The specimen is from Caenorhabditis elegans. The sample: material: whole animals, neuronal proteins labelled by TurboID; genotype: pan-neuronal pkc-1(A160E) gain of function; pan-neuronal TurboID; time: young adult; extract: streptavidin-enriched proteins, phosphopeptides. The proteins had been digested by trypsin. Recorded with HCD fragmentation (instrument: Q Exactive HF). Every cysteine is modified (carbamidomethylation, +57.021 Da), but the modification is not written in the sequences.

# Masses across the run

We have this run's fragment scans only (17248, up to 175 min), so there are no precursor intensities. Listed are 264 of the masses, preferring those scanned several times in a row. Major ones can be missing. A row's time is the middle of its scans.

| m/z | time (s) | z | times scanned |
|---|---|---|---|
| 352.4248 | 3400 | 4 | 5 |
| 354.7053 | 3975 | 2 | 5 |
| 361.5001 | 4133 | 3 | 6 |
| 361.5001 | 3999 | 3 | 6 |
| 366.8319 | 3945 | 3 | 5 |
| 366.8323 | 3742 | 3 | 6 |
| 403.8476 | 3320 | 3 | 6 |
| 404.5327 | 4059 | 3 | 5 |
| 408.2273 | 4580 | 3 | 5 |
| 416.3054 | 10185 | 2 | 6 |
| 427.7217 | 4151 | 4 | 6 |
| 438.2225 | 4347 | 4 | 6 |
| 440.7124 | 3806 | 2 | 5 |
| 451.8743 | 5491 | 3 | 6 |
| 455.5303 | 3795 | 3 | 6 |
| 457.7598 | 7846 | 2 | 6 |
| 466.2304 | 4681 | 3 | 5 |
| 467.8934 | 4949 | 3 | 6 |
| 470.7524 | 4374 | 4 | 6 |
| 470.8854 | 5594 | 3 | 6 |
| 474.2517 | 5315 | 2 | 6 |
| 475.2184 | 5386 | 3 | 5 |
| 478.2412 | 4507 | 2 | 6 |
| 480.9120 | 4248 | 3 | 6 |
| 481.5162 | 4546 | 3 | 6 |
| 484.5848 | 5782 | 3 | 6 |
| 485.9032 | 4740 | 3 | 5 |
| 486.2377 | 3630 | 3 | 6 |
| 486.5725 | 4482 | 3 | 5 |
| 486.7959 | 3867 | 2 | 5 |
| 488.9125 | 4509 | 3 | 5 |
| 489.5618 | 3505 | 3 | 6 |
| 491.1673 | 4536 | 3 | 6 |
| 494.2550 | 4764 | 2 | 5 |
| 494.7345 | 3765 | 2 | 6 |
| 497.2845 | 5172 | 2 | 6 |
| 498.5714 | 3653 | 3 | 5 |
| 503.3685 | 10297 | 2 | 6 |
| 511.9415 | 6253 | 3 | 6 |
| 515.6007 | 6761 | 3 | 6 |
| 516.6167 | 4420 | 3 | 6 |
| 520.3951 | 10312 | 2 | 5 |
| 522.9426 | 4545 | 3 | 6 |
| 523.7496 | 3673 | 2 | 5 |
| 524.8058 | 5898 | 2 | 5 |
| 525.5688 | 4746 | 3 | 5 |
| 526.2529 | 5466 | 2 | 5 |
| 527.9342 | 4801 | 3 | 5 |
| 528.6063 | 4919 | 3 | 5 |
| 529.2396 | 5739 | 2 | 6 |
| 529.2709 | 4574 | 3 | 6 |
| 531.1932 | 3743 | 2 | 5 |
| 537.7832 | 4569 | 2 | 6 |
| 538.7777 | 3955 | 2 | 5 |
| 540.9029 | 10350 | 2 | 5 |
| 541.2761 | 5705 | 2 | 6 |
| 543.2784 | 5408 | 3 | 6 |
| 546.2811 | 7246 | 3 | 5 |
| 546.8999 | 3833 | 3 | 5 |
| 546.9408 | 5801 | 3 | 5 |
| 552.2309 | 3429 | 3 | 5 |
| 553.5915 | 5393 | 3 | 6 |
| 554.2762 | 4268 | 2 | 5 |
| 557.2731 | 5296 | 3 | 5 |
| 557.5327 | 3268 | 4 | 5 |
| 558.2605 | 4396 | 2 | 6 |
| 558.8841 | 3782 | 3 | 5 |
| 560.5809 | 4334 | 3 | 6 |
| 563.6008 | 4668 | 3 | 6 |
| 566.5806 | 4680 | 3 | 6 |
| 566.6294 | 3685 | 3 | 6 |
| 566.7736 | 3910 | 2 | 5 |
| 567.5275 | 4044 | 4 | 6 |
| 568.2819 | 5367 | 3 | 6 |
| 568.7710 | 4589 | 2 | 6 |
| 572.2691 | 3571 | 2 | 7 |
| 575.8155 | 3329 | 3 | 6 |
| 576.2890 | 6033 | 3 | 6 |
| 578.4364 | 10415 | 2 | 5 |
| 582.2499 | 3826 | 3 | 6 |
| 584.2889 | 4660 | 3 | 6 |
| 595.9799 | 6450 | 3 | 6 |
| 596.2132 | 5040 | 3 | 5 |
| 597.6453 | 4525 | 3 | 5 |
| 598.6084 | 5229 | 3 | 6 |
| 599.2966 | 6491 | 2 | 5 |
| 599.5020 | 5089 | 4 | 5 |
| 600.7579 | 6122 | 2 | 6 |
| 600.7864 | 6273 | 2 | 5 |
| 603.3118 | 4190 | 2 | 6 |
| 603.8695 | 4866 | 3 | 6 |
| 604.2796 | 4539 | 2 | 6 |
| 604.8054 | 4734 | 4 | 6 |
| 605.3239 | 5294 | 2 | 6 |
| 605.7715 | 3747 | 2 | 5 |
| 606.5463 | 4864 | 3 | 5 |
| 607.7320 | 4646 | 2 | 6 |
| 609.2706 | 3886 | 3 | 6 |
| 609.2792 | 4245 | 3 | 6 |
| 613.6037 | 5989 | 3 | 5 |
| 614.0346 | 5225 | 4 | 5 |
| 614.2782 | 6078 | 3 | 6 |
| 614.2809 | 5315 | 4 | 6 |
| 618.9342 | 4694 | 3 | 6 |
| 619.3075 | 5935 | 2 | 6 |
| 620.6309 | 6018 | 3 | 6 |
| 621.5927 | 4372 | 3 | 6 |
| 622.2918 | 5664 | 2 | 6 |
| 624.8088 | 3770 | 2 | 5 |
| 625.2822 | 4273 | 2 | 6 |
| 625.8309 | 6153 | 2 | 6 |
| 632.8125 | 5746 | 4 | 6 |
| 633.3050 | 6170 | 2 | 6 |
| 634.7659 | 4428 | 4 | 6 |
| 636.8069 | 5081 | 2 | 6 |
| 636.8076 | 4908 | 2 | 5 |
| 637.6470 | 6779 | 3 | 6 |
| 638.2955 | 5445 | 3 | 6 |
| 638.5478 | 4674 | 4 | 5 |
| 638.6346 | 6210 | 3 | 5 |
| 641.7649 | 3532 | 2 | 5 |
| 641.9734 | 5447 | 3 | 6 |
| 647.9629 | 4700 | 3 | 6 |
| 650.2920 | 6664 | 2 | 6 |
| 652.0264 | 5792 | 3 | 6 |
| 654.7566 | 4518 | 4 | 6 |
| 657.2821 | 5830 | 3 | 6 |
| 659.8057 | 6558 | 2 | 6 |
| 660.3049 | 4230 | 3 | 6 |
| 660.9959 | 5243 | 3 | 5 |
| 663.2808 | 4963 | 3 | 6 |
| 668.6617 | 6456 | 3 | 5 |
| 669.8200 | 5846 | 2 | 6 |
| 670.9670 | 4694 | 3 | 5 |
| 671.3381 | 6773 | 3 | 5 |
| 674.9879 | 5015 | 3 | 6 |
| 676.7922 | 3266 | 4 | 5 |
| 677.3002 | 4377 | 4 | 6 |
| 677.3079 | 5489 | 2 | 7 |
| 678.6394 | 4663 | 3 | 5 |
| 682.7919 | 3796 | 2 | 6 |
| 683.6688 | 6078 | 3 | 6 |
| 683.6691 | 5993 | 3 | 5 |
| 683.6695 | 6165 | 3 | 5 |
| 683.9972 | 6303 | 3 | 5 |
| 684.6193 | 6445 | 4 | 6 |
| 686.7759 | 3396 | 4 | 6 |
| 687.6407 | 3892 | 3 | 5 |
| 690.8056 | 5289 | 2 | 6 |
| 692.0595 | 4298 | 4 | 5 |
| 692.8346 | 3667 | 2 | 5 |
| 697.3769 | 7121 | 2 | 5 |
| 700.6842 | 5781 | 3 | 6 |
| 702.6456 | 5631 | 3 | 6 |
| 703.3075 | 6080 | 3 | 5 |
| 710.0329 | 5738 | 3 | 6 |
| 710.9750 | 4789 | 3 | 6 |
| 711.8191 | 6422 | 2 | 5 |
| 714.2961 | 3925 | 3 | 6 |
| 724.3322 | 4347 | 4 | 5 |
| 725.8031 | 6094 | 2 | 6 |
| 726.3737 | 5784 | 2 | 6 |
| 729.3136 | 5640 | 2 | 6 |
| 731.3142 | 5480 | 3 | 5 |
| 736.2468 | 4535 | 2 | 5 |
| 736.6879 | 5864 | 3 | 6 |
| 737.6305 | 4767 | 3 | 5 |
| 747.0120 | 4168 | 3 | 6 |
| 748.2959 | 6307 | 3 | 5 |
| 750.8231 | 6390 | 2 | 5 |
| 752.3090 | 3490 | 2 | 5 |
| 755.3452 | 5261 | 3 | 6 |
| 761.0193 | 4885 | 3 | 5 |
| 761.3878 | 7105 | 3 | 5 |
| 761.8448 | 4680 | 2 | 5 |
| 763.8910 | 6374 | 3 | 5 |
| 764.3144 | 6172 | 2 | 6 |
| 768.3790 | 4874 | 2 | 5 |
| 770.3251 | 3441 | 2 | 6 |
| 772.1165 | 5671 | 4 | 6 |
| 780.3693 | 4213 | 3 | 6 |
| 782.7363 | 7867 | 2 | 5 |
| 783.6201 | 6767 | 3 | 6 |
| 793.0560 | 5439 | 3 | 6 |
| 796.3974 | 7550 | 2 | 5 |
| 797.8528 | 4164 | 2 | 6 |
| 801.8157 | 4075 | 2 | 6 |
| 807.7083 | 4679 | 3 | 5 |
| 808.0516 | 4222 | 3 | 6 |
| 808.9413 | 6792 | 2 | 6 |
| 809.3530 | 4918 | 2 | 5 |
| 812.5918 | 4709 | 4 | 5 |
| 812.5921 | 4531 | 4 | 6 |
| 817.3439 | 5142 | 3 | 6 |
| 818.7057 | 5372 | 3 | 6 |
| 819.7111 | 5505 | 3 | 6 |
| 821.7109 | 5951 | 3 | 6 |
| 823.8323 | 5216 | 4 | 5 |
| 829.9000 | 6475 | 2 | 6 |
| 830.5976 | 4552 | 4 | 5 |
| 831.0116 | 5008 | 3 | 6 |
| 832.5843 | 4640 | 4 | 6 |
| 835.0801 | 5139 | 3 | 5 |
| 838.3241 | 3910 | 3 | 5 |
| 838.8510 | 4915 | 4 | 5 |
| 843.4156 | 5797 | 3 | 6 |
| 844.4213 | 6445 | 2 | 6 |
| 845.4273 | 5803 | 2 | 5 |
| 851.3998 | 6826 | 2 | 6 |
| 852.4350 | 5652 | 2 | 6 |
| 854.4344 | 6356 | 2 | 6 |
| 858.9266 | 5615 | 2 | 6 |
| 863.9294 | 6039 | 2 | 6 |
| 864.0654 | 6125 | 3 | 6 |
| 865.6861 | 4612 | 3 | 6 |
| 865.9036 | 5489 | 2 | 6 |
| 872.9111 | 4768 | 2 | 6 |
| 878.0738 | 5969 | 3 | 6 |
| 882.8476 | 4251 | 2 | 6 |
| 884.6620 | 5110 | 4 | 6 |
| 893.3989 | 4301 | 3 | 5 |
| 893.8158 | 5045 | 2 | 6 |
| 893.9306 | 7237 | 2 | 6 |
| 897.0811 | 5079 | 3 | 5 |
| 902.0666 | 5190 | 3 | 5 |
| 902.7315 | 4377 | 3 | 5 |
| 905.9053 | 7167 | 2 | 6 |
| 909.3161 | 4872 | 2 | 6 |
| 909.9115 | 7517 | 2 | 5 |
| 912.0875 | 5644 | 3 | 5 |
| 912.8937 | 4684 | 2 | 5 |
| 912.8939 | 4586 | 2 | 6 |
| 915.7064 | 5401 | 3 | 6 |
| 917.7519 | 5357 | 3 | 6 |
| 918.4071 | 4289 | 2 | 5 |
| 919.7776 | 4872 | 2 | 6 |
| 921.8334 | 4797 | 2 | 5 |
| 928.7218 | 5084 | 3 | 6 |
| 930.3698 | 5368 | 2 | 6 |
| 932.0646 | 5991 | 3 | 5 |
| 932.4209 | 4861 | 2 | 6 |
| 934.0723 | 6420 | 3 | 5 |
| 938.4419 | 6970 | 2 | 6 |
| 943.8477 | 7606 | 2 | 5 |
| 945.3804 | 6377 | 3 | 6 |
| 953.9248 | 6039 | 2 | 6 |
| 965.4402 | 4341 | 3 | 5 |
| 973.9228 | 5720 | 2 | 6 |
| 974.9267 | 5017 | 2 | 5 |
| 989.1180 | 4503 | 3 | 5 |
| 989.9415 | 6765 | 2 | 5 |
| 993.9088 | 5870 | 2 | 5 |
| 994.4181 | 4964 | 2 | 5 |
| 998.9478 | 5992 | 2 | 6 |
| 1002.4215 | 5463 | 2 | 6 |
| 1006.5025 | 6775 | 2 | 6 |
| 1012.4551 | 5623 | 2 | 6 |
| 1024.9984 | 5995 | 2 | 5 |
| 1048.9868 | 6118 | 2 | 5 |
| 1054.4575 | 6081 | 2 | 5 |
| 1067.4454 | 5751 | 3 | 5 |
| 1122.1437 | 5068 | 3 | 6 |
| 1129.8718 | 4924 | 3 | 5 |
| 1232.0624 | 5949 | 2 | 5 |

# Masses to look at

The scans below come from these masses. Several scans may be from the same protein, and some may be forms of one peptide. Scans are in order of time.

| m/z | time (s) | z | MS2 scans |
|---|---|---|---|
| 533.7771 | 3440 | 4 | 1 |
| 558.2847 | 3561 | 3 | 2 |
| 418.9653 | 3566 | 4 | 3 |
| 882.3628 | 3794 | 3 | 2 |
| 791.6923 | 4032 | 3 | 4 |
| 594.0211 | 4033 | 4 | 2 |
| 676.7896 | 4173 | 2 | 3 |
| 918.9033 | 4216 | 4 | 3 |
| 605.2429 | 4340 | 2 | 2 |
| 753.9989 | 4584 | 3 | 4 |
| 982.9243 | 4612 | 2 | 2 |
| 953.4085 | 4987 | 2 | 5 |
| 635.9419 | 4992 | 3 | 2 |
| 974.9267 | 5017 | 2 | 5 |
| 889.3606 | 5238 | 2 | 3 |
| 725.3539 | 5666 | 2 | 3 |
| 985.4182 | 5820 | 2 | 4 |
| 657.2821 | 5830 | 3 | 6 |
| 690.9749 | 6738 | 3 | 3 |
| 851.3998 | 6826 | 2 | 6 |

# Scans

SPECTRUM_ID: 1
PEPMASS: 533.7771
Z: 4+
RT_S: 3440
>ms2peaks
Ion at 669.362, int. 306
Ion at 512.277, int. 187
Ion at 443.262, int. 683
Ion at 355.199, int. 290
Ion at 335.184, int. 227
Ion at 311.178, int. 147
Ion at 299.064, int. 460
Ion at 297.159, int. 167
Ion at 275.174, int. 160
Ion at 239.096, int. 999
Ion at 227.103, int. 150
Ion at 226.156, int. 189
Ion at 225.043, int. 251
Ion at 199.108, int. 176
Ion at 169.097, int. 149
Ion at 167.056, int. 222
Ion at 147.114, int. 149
Assigned peaks: 147.11 (y1+), 275.17 (y2+), 297.16 (internal PAQ), 335.18 (y6++), 355.20 (internal KPE), 443.26 (y4+), 512.28 (y9++), 669.36 (y6+)
Top hit: EEAKPEKPAEPKEPEPAQK (prob. 90%)

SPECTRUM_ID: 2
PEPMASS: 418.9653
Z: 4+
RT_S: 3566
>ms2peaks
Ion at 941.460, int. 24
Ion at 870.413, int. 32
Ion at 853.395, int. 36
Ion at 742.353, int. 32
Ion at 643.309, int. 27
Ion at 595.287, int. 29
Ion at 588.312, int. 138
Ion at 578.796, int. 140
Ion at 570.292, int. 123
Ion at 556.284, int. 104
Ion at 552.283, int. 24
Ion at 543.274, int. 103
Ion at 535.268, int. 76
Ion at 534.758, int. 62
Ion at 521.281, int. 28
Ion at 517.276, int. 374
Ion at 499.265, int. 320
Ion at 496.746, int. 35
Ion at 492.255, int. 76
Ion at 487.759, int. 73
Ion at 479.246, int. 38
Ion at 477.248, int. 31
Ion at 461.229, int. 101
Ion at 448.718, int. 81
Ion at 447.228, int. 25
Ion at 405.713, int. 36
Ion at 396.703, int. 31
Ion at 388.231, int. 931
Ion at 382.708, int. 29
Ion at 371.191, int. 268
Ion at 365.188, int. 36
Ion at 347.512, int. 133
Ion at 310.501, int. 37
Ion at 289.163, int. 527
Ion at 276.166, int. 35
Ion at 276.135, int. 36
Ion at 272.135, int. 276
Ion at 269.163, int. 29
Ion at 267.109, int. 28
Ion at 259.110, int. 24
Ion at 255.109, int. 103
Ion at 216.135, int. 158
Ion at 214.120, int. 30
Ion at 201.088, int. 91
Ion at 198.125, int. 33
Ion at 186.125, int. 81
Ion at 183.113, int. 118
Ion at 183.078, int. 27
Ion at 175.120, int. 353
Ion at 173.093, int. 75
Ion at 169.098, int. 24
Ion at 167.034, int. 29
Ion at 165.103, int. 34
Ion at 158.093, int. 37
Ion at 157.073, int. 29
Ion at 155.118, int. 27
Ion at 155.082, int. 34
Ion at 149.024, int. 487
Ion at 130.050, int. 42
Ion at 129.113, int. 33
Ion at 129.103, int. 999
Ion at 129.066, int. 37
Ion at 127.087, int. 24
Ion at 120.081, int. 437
Assigned peaks: 120.08 (imm F), 129.11 (imm R), 158.09 (y1-NH3+), 173.09 (internal AE-CO), 175.12 (y1+), 183.08 (internal AE-H2O), 186.13 (internal VN-CO), 198.13 (b2-H2O+), 201.09 (internal AE), 214.12 (internal VN), 216.14 (b2+), 267.11 (internal HE), 269.16 (b3-H2O+), 272.14 (y2-NH3+), 276.14 (internal FQ), 289.16 (y2+), 365.19 (y12++++), 388.23 (y3+), 396.70 (b7-H2O++), 405.71 (b7++), 479.25 (b8++), 496.75 (y8++), 499.27 (y4-H2O+), 517.28 (y4+), 534.76 (b9-NH3++), 543.27 (b9++), 578.80 (b10++), 588.31 (y5+), 643.31 (b11++)
Top hit: SKAEKHEFQAEVNR (prob. 99%)

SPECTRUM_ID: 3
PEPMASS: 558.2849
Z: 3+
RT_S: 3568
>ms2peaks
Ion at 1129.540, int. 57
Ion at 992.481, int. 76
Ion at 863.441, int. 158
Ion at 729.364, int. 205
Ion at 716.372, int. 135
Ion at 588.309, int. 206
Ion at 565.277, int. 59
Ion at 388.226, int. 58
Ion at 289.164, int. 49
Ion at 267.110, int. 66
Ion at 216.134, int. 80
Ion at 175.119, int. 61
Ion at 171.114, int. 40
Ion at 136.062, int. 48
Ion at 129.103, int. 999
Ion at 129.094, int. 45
Same neutral mass as scan 2, in a different charge state and at about the same time. Shared peaks include scan 2's b2+, y1+, y2+, y3+ and y5+.
Assigned peaks: 175.12 (y1+), 216.13 (b2+), 267.11 (internal HE), 289.16 (y2+), 388.23 (y3+), 565.28 (y9++), 588.31 (y5+), 716.37 (y6+), 729.36 (y12++), 863.44 (y7+), 992.48 (y8+), 1129.54 (y9+)
Top hit: SKAEKHEFQAEVNR (prob. 99%)

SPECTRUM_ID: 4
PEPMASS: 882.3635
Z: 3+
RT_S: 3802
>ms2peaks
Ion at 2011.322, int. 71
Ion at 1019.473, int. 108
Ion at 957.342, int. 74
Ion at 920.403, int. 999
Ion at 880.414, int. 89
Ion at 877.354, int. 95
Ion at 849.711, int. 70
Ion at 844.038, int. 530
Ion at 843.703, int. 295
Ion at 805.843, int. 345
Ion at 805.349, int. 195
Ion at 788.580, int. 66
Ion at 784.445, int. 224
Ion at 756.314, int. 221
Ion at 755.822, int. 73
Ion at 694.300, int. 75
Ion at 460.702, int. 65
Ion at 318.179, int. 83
Assigned peaks: 318.18 (y3+), 460.70 (y9++), 694.30 (y7+), 849.71 (precursor-H3PO4+++), 880.41 (y17-H3PO4++), 920.40 (y9+), 957.34 (b9-NH3+), 1019.47 (y10+)
Top hit: QDGKDEDGEIS(+79.97)DKEVPESSSDNGK (prob. 60%)

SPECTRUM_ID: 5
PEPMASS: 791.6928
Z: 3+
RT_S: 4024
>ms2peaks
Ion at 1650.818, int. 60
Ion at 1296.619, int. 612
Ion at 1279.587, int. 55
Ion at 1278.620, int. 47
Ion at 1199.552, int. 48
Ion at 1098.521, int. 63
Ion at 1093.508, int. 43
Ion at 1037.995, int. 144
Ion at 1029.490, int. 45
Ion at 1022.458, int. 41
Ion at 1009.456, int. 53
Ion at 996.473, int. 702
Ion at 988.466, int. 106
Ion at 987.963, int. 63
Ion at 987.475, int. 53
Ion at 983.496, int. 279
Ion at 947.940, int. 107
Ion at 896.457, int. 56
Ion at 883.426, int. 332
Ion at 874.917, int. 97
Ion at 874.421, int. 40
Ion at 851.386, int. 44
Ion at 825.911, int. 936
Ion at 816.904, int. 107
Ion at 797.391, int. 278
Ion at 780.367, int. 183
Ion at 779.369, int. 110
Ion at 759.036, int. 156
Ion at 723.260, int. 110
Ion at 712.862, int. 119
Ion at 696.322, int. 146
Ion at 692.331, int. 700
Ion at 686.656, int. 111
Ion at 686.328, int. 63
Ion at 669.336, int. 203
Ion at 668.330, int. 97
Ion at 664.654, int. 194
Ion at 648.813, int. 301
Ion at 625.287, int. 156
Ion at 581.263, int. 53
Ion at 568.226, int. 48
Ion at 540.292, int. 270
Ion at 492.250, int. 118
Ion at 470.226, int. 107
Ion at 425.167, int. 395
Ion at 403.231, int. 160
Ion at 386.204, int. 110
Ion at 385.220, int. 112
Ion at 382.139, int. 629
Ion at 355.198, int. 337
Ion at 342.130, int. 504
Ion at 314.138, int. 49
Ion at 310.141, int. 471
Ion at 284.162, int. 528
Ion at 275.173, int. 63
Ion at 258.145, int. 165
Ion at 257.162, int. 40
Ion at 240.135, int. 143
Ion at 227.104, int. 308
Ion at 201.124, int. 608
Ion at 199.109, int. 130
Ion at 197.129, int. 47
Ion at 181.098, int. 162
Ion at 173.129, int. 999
Assigned peaks: 173.13 (a2+), 181.10 (internal PT-H2O), 199.11 (internal PT), 201.12 (b2+), 227.10 (internal PE), 257.16 (y2-H2O+), 258.15 (y2-NH3+), 275.17 (y2+), 284.16 (b3-H3PO4+), 314.14 (internal PTD), 342.13 (internal PED), 355.20 (internal PEK), 382.14 (b3+), 385.22 (y3-H2O+), 386.20 (y3-NH3+), 403.23 (y3+), 470.23 (internal DPEK), 492.25 (y8++), 540.29 (y4+), 568.23 (internal PEDPE), 625.29 (b6-H3PO4+), 648.81 (y11++), 664.65 (y17+++), 668.33 (internal PEKPTD), 669.34 (y5+), 696.32 (internal PEDPEK), 712.86 (y12++), 723.26 (b6+), 759.04 (precursor-H3PO4+++), 780.37 (y6-NH3+), 797.39 (y6+), 816.90 (y14-H2O++), 825.91 (y14++), 851.39 (b8-H3PO4+), 874.42 (y15-H2O++), 874.92 (y15-NH3++), 883.43 (y15++), 896.46 (y7+), 947.94 (y16++), 983.50 (y8+), 987.48 (y17-H2O++), 987.96 (y17-NH3++), 988.47 (y17-NH3++ M+1), 996.47 (y17++), 1038.00 (y18-H3PO4++), 1098.52 (y9+), 1199.55 (y10+), 1278.62 (y11-H2O+), 1279.59 (y11-NH3+), 1296.62 (y11+), 1650.82 (y14+)
Top hit: SLT(+79.97)PEDPEKPTDSVQEHQQK (prob. 99%)

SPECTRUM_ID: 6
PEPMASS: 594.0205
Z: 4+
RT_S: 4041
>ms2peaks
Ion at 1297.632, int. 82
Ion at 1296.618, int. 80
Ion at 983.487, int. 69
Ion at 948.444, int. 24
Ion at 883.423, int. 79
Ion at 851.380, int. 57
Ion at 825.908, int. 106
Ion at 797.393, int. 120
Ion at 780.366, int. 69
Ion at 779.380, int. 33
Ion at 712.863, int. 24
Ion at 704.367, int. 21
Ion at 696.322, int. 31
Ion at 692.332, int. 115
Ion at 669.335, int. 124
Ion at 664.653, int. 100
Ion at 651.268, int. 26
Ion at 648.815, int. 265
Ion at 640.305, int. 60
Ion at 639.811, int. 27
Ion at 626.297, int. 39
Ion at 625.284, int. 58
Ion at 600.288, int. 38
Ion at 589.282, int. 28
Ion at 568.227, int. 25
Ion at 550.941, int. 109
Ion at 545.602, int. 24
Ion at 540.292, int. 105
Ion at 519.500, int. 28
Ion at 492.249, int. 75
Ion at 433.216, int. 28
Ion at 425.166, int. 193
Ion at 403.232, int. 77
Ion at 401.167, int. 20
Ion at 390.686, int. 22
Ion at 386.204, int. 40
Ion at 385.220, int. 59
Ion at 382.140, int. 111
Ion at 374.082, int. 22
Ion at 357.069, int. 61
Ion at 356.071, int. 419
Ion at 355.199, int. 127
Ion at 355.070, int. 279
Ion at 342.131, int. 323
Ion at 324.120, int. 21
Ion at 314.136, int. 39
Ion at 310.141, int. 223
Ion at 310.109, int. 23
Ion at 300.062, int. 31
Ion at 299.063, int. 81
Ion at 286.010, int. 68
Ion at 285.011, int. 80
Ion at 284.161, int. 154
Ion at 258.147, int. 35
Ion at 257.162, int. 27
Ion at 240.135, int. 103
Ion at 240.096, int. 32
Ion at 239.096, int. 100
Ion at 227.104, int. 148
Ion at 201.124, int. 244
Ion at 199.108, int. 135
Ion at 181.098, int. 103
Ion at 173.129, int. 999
Same neutral mass as scan 5, at another charge and at about the same time. Shared peaks include that scan's y8+, y8++, y11+, y11++, y12++, y14++, y15++ and y17+++.
Assigned peaks: 173.13 (a2+), 181.10 (internal PT-H2O), 199.11 (internal PT), 201.12 (b2+), 227.10 (internal PE), 257.16 (y2-H2O+), 258.15 (y2-NH3+), 284.16 (b3-H3PO4+), 314.14 (internal PTD), 324.12 (internal PED-H2O), 342.13 (internal PED), 355.20 (internal PEK), 382.14 (b3+), 385.22 (y3-H2O+), 386.20 (y3-NH3+), 390.69 (y6-NH3++), 401.17 (internal PTDS), 403.23 (y3+), 492.25 (y8++), 540.29 (y4+), 550.94 (y14+++), 568.23 (internal PEDPE), 589.28 (y15+++), 600.29 (y10++), 625.28 (b6-H3PO4+), 639.81 (y11-H2O++), 640.31 (y11-NH3++), 648.82 (y11++), 664.65 (y17+++), 669.34 (y5+), 696.32 (internal PEDPEK), 712.86 (y12++), 779.38 (y6-H2O+), 780.37 (y6-NH3+), 797.39 (y6+), 825.91 (y14++), 851.38 (b8-H3PO4+), 883.42 (y15++), 983.49 (y8+), 1296.62 (y11+), 1297.63 (y11+ M+1)
Top hit: SLT(+79.97)PEDPEKPTDSVQEHQQK (prob. 95%)

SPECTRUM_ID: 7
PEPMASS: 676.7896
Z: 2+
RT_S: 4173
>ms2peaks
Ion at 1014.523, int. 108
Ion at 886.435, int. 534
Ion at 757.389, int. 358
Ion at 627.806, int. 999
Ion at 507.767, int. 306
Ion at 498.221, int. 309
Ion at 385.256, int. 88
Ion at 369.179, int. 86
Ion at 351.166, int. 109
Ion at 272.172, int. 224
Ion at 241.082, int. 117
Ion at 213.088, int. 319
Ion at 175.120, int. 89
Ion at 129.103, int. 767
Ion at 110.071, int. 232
Assigned peaks: 175.12 (y1+), 241.08 (b2-H3PO4+), 272.17 (y2+), 369.18 (b3-H3PO4+), 385.26 (y3+), 498.22 (b4-H3PO4+), 507.77 (y8++), 627.81 (precursor-H3PO4++), 757.39 (y6+), 886.44 (y7+), 1014.52 (y8+)
Top hit: (+42.01)-S(+79.97)EKEENELPR (prob. 99%)

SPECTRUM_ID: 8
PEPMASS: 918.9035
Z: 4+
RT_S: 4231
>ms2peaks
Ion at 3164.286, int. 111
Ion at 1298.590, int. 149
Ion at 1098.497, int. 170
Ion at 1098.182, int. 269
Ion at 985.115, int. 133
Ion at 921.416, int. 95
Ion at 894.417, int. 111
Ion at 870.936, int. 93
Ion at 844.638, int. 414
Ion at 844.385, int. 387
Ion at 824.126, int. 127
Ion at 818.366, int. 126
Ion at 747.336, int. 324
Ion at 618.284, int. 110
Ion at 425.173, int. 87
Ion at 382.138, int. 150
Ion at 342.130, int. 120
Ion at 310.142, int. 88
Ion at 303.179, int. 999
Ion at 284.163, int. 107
Assigned peaks: 284.16 (b3-H3PO4+), 303.18 (y2+), 342.13 (internal PED), 382.14 (b3+), 618.28 (y5+), 747.34 (y6+), 818.37 (y7+), 894.42 (precursor-H3PO4++++), 1098.50 (y18++), 1298.59 (y22++)
Top hit: SLT(+79.97)PEDPEKPTDSVQEHQQKDQEQAEAEDQR (prob. 35%); alternatively S(+79.97)LTPEDPEKPTDSVQEHQQKDQEQAEAEDQR (prob. 25%)
The peaks do not settle the modification site.

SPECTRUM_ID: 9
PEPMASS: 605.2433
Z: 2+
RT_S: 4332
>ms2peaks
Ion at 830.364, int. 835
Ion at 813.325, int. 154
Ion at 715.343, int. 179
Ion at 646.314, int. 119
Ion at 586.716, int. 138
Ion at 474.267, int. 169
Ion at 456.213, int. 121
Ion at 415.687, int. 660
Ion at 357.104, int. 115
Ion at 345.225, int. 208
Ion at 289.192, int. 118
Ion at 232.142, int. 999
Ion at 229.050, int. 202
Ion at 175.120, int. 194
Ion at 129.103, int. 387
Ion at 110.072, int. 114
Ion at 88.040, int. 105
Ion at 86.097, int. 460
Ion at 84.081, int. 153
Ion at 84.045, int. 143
Assigned peaks: 84.05 (a1+), 86.10 (imm L/I), 88.04 (imm D), 175.12 (y1+), 232.14 (y2+), 345.23 (y3+), 415.69 (y8-H3PO4++), 474.27 (y4+), 646.31 (y6+), 715.34 (y7-H3PO4+), 813.33 (y7+), 830.36 (y8-H3PO4+)
Top hit: (-17.03)-QAVDS(+79.97)GDEIGR (prob. 99%)

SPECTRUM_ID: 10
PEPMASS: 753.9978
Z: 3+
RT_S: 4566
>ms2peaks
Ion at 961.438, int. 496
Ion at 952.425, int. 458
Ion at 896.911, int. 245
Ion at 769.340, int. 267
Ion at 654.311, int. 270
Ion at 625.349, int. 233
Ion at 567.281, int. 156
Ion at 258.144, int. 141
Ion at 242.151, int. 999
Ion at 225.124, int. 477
Assigned peaks: 225.12 (b2-NH3+), 242.15 (b2+), 258.14 (y2-H2O+), 567.28 (y5+), 654.31 (y6+), 769.34 (y7+), 896.91 (y17-H3PO4++)
Top hit: LQQEDRPSAEGS(+79.97)IDSSGFEK (prob. 45%); alternatively LQQEDRPS(+79.97)AEGSIDSSGFEK (prob. 45%)
The peaks do not settle the modification site.

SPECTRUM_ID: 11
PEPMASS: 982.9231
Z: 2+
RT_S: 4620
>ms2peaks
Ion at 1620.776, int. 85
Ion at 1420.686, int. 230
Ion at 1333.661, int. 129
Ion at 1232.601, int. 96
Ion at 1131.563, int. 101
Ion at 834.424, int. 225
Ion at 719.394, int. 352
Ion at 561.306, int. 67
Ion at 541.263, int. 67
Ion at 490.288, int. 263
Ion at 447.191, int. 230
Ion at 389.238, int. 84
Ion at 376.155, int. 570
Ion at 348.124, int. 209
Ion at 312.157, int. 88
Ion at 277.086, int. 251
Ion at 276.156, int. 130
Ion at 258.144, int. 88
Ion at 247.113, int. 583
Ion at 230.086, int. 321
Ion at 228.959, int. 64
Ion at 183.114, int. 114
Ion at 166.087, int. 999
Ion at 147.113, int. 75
Assigned peaks: 147.11 (y1+), 183.11 (b2-CH4SO+), 247.11 (b2+), 258.14 (y2-H2O+), 276.16 (y2+), 277.09 (internal M(+15.99)E), 312.16 (b3-CH4SO+), 348.12 (internal M(+15.99)EA), 376.16 (b3+), 389.24 (y3+), 447.19 (b4+), 490.29 (y4+), 719.39 (y7+), 834.42 (y8+), 1131.56 (y11-H3PO4+), 1232.60 (y12-H3PO4+), 1333.66 (y13-H3PO4+), 1420.69 (y14-H3PO4+), 1620.78 (y16-H3PO4+)
Top hit: VM(+15.99)EASTTDS(+79.97)LDGTATIEK (prob. 70%); alternatively VM(+15.99)EASTT(+79.97)DSLDGTATIEK (prob. 25%)
The peaks do not settle the modification site.

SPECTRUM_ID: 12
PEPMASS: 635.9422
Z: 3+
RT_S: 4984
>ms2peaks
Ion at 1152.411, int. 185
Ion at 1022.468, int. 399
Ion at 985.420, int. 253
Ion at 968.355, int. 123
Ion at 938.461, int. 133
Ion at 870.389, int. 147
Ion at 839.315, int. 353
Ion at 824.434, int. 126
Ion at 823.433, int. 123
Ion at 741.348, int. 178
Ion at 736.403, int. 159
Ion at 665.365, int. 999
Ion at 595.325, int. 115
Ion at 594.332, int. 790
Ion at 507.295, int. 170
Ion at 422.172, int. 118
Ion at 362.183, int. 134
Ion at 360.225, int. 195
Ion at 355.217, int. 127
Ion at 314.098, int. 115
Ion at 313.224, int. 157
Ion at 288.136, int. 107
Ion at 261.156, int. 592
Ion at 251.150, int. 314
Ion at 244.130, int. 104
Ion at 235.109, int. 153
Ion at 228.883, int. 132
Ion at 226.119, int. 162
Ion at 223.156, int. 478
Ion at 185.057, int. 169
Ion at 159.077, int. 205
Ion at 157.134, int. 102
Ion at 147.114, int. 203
Assigned peaks: 147.11 (y1+), 159.08 (internal SA), 235.11 (internal SF), 244.13 (y2-NH3+), 261.16 (y2+), 313.22 (b3+), 360.23 (y3+), 507.30 (y4+), 594.33 (y5+), 665.37 (y6+), 736.40 (y7+), 741.35 (b7-H3PO4+), 823.43 (y8+), 824.43 (y8+ M+1), 839.32 (b7+), 870.39 (b8-H3PO4+), 938.46 (y9+), 968.36 (b8+), 985.42 (b9-H3PO4+), 1152.41 (b10-H2O+)
Top hit: KLADS(+79.97)DEEDSAASFVNK (prob. 99%)

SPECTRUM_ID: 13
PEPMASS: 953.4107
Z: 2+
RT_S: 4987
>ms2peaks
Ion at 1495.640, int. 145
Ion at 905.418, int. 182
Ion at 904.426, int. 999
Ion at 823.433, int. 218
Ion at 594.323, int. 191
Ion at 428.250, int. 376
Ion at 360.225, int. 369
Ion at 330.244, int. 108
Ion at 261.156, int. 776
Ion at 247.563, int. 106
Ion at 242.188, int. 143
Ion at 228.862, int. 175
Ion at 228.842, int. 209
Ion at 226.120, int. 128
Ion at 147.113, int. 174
The same neutral mass as scan 12, at another charge and at about the same time. Shared peaks include that scan's y1+, y2+, y3+, y5+ and y8+.
Assigned peaks: 147.11 (y1+), 242.19 (b2+), 261.16 (y2+), 360.23 (y3+), 428.25 (b4+), 594.32 (y5+), 823.43 (y8+), 904.43 (precursor-H3PO4++), 1495.64 (y14-H3PO4+)
Top hit: KLADS(+79.97)DEEDSAASFVNK (prob. 95%)

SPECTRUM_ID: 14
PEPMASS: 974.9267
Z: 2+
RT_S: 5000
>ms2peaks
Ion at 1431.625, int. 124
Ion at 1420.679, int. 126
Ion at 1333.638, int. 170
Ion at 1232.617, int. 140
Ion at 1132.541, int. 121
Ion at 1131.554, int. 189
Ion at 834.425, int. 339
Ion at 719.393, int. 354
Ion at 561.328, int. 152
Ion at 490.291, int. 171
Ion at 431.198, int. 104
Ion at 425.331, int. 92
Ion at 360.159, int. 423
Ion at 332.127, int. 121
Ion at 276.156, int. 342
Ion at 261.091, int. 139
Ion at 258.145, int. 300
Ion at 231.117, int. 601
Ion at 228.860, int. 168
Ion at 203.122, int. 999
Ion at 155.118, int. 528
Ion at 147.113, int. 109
Assigned peaks: 147.11 (y1+), 203.12 (a2+), 231.12 (b2+), 258.15 (y2-H2O+), 261.09 (internal ME), 276.16 (y2+), 332.13 (internal MEA), 360.16 (b3+), 431.20 (b4+), 490.29 (y4+), 561.33 (y5+), 719.39 (y7+), 834.43 (y8+), 1131.55 (y11-H3PO4+), 1232.62 (y12-H3PO4+), 1333.64 (y13-H3PO4+), 1420.68 (y14-H3PO4+), 1431.63 (y13+)
Top hit: VMEASTTDS(+79.97)LDGTATIEK (prob. 85%); alternatively VMEASTT(+79.97)DSLDGTATIEK (prob. 10%)
The peaks do not settle the modification site.

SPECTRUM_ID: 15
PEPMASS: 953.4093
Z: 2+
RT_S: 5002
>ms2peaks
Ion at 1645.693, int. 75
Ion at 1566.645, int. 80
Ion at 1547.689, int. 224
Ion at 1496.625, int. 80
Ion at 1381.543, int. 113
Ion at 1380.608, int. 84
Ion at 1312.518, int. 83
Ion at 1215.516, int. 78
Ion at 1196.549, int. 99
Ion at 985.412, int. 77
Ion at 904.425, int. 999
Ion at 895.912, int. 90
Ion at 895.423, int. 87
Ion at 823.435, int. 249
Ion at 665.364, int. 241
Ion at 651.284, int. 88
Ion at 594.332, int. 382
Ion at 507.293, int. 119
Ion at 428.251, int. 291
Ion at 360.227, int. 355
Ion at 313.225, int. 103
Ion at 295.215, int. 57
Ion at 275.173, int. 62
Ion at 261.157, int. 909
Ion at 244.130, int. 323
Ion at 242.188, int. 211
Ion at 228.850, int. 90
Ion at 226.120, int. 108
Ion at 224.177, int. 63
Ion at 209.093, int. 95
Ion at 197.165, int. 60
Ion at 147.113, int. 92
Same neutral mass as scan 12, in a different charge state and at about the same time. Recurring here: that scan's b3+, y1+, y2+, y3+, y4+, y5+, y6+ and y8+.
Assigned peaks: 147.11 (y1+), 224.18 (b2-H2O+), 242.19 (b2+), 244.13 (y2-NH3+), 261.16 (y2+), 295.22 (b3-H2O+), 313.23 (b3+), 360.23 (y3+), 428.25 (b4+), 507.29 (y4+), 594.33 (y5+), 651.28 (b13-H3PO4++), 665.36 (y6+), 823.44 (y8+), 904.43 (precursor-H3PO4++), 985.41 (b9-H3PO4+), 1196.55 (y11+), 1312.52 (b12+), 1380.61 (y13-H3PO4+), 1381.54 (b13-H2O+), 1547.69 (b15-H3PO4+), 1566.65 (y15-H3PO4+), 1645.69 (b15+)
Top hit: KLADS(+79.97)DEEDSAASFVNK (prob. 99%)

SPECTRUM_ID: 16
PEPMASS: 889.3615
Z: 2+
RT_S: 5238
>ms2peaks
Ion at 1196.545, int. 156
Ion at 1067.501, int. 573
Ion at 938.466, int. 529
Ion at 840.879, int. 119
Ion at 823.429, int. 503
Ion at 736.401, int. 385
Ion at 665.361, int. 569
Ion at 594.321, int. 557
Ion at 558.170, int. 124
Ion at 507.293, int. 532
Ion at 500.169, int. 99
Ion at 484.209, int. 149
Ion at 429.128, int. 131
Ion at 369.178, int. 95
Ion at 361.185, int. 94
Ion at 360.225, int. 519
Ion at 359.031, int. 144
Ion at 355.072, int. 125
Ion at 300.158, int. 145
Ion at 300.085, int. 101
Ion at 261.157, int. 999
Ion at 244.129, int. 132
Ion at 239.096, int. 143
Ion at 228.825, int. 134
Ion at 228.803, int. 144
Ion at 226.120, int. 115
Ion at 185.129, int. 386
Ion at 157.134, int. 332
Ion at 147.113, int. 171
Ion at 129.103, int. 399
Relative to scan 15, the neutral mass is about 128.10 Da lighter. Recurring here: that scan's y1+, y2+, y3+, y4+, y5+, y6+, y8+ and y11+. Shifted by that mass: scan 15's b3+ to 185.13 (b2+ here), b4+ to 300.16 (b3+ here).
Assigned peaks: 129.10 (y1-H2O+), 147.11 (y1+), 157.13 (a2+), 185.13 (b2+), 244.13 (y2-NH3+), 261.16 (y2+), 300.16 (b3+), 360.23 (y3+), 361.19 (internal FVN), 369.18 (b4-H3PO4+), 484.21 (b5-H3PO4+), 507.29 (y4+), 594.32 (y5+), 665.36 (y6+), 736.40 (y7+), 823.43 (y8+), 938.47 (y9+), 1067.50 (y10+), 1196.55 (y11+)
Top hit: LADS(+79.97)DEEDSAASFVNK (prob. 99%)

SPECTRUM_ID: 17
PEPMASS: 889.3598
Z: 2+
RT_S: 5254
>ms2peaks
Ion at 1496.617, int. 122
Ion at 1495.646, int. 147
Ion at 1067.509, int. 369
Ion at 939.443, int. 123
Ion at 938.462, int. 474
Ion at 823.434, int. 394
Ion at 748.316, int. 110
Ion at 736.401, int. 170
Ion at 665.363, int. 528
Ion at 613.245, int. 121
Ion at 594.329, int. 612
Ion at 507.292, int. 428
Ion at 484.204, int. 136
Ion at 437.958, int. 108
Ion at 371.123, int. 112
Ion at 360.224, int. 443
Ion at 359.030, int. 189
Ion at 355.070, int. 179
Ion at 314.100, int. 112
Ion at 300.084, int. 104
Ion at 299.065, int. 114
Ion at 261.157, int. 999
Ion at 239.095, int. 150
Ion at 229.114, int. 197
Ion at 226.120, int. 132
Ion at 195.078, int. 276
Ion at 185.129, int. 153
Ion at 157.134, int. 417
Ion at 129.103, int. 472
The same precursor as scan 16 and at about the same time. The peaks in common include that scan's y3+, y4+, y5+, y6+, y7+, y8+, y9+ and y10+.
Assigned peaks: 129.10 (y1-H2O+), 157.13 (a2+), 185.13 (b2+), 261.16 (y2+), 360.22 (y3+), 484.20 (b5-H3PO4+), 507.29 (y4+), 594.33 (y5+), 613.25 (b6-H3PO4+), 665.36 (y6+), 736.40 (y7+), 748.32 (y14-H3PO4++), 823.43 (y8+), 938.46 (y9+), 1067.51 (y10+)
Top hit: LADS(+79.97)DEEDSAASFVNK (prob. 99%)

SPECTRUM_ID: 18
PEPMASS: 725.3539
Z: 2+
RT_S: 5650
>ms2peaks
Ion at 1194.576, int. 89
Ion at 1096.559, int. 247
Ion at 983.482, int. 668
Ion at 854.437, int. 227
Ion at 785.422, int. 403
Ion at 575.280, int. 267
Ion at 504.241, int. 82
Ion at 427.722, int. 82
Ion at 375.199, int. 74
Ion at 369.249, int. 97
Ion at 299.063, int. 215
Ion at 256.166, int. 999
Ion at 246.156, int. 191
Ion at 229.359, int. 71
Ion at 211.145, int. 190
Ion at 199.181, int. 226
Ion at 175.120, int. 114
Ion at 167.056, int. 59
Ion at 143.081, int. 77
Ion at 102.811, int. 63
Assigned peaks: 143.08 (b2+), 175.12 (y1+), 211.15 (internal PI), 246.16 (y2+), 256.17 (b3+), 369.25 (b4+), 375.20 (y3+), 427.72 (y8-H3PO4++), 504.24 (y4+), 575.28 (y5+), 785.42 (y7+), 854.44 (y8-H3PO4+), 983.48 (y9-H3PO4+), 1096.56 (y10-H3PO4+)
Top hit: AALLES(+79.97)PIAEEAR (prob. 99%)

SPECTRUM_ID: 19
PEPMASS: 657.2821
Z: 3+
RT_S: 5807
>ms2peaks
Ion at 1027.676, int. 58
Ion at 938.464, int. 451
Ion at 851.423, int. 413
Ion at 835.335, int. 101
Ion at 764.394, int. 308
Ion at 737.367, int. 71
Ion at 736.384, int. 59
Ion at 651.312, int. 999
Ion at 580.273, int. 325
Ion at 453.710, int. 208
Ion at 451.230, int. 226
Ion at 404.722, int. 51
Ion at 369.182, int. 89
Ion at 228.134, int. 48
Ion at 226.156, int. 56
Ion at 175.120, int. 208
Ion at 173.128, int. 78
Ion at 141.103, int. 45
Assigned peaks: 175.12 (y1+), 228.13 (b2+), 451.23 (y3+), 580.27 (y4+), 651.31 (y5+), 764.39 (y6+), 835.34 (b8-H3PO4+), 851.42 (y7+), 938.46 (y8+)
Top hit: LNKS(+79.97)GEGS(+79.97)VSSLAEFER (prob. 98%)

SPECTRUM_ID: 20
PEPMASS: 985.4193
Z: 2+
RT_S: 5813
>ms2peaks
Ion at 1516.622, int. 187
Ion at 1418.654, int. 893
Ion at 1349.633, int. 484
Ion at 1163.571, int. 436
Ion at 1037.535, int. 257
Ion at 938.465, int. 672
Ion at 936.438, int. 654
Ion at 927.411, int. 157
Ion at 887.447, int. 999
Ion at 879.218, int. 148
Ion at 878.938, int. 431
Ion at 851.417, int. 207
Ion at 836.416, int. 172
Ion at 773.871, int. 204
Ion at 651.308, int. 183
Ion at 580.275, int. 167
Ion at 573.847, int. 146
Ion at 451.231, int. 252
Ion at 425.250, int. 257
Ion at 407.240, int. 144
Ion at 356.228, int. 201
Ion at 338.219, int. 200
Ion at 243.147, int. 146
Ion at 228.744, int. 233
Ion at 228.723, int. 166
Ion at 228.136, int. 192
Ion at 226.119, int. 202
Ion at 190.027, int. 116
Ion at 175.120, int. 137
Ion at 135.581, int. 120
Same neutral mass as scan 19, in a different charge state and at about the same time. Recurring here: that scan's b2+, y1+, y3+, y4+, y5+, y7+ and y8+.
Assigned peaks: 175.12 (y1+), 228.14 (b2+), 243.15 (internal NK), 338.22 (b3-H2O+), 356.23 (b3+), 425.25 (b4-H3PO4+), 451.23 (y3+), 580.28 (y4+), 651.31 (y5+), 851.42 (y7+), 936.44 (precursor-H3PO4++), 938.47 (y8+), 1037.54 (y9+), 1163.57 (y11-H3PO4+), 1349.63 (y13-H3PO4+), 1516.62 (y14-H3PO4+)
Top hit: LNKS(+79.97)GEGS(+79.97)VSSLAEFER (prob. 99%)

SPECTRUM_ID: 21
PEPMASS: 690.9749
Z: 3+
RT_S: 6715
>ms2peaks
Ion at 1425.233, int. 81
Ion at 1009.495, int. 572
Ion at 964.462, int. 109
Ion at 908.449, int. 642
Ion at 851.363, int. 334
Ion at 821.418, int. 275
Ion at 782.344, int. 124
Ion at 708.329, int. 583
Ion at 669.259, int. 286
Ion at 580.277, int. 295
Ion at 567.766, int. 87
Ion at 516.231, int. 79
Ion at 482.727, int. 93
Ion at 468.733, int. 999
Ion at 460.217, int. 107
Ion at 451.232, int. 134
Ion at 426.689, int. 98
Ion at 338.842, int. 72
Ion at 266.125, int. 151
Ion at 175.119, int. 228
Assigned peaks: 175.12 (y1+), 266.13 (b2+), 451.23 (y3+), 482.73 (b9-H3PO4++), 580.28 (y4+), 669.26 (b6+), 708.33 (y5+), 782.34 (b7+), 821.42 (y6+), 851.36 (b8-H3PO4+), 908.45 (y7+), 964.46 (b9-H3PO4+), 1009.50 (y8+)
Top hit: HQSSDNLS(+79.97)LTSLQEFER (prob. 99%)

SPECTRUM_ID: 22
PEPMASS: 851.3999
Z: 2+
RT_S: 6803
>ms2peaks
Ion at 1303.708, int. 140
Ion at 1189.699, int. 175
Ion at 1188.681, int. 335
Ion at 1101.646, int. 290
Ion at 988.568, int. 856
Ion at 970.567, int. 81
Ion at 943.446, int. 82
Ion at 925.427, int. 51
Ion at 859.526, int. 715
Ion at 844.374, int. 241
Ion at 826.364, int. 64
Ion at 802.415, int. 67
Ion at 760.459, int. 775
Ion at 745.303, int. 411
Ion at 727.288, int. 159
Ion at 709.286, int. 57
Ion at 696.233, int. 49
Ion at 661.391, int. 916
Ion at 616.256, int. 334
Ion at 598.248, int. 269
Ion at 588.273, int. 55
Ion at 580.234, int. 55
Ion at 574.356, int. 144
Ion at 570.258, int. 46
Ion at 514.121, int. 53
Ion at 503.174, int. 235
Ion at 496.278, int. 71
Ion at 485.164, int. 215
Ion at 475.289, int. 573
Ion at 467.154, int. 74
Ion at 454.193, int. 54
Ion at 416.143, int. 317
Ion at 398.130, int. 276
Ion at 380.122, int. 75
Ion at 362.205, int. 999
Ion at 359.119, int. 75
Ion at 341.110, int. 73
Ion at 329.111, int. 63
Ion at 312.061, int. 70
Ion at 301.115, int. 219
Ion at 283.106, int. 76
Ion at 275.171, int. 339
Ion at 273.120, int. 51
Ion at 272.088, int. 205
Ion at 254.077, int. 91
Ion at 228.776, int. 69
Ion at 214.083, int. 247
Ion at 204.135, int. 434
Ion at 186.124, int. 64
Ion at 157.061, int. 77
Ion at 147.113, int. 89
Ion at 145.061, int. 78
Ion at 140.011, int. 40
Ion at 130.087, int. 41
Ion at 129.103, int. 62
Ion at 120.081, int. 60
Assigned peaks: 129.10 (y1-H2O+), 130.09 (y1-NH3+), 145.06 (b2+), 147.11 (y1+), 186.12 (y2-H2O+), 204.14 (y2+), 214.08 (b3-H3PO4+), 275.17 (y3+), 301.12 (b4-H3PO4+), 312.06 (b3+), 362.21 (y4+), 416.14 (b5-H3PO4+), 475.29 (y5+), 503.17 (b6-H3PO4+), 514.12 (b5+), 574.36 (y6+), 616.26 (b7-H3PO4+), 661.39 (y7+), 696.23 (b7-H2O+), 745.30 (b8-H3PO4+), 760.46 (y8+), 802.42 (precursor-H3PO4++), 844.37 (b9-H3PO4+), 859.53 (y9+), 943.45 (b10-H3PO4+), 970.57 (y10-H2O+), 988.57 (y10+), 1101.65 (y11+), 1188.68 (y12+), 1303.71 (y13+)
Top hit: SGS(+79.97)SDSLEVVSVISAGK (prob. 90%); alternatively S(+79.97)GSSDSLEVVSVISAGK (prob. 5%)
The peaks do not settle the modification site.

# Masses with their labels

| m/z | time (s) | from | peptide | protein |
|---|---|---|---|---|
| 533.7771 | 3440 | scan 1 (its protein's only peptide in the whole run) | EEAKPEKPAEPKEPEPAQK | wah-1 (rests on one peptide) |
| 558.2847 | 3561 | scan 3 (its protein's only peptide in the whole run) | SKAEKHEFQAEVNR | enpl-1 (rests on one peptide) |
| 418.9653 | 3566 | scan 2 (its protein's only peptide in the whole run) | SKAEKHEFQAEVNR | enpl-1 (rests on one peptide) |
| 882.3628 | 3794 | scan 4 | QDGKDEDGEIS(+79.97)DKEVPESSSDNGK (uncertain) | snu-66, if the peptide is right |
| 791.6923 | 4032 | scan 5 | SLT(+79.97)PEDPEKPTDSVQEHQQK | unc-44 |
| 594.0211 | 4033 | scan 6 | SLT(+79.97)PEDPEKPTDSVQEHQQK | unc-44 |
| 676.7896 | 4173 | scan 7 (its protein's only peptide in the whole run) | (+42.01)-S(+79.97)EKEENELPR | mfsd-8.3 (rests on one peptide) |
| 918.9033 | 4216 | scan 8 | SLT(+79.97)PEDPEKPTDSVQEHQQKDQEQAEAEDQR (only a guess) | unc-44, if the peptide is right |
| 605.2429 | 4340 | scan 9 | (-17.03)-QAVDS(+79.97)GDEIGR | ret-1 |
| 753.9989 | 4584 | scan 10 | LQQEDRPSAEGS(+79.97)IDSSGFEK (site uncertain) | ret-1 |
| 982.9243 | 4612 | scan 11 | VM(+15.99)EASTTDS(+79.97)LDGTATIEK (site uncertain) | unc-44 |
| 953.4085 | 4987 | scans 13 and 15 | KLADS(+79.97)DEEDSAASFVNK | snu-66 |
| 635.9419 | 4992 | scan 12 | KLADS(+79.97)DEEDSAASFVNK | snu-66 |
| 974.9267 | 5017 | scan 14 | VMEASTTDS(+79.97)LDGTATIEK (site uncertain) | unc-44 |
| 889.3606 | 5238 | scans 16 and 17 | LADS(+79.97)DEEDSAASFVNK | snu-66 |
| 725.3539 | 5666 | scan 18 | AALLES(+79.97)PIAEEAR | ret-1 |
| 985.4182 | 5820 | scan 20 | LNKS(+79.97)GEGS(+79.97)VSSLAEFER | unc-44 |
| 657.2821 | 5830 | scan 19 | LNKS(+79.97)GEGS(+79.97)VSSLAEFER | unc-44 |
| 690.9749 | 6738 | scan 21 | HQSSDNLS(+79.97)LTSLQEFER | unc-44 |
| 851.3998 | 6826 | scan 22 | SGS(+79.97)SDSLEVVSVISAGK (site uncertain) | unc-44 |

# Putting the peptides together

- Scans 5, 6, 11, 14, 19, 20, 21 and 22: 5 peptides of AO13 ankyrin (unc-44, Q17343). These scans cover residues 6549-6565, 6573-6592, 6668-6684, 6710-6726 and 6846-6863 of its 6994 residues. Scan 8 may belong here too.
- Scans 9, 10 and 18: 3 peptides of Reticulon-like protein (ret-1, G5EDI2). These scans cover residues 2728-2747, 2826-2838 and 2854-2864 of its 3303 residues.
- Scans 12, 13, 15, 16 and 17: 2 peptides of SNU (Yeast Small NUclear ribonucleoprotein associated) homolog (snu-66, O01524). These scans cover residues 135-151 of its 829 residues. Scan 4 may belong here too.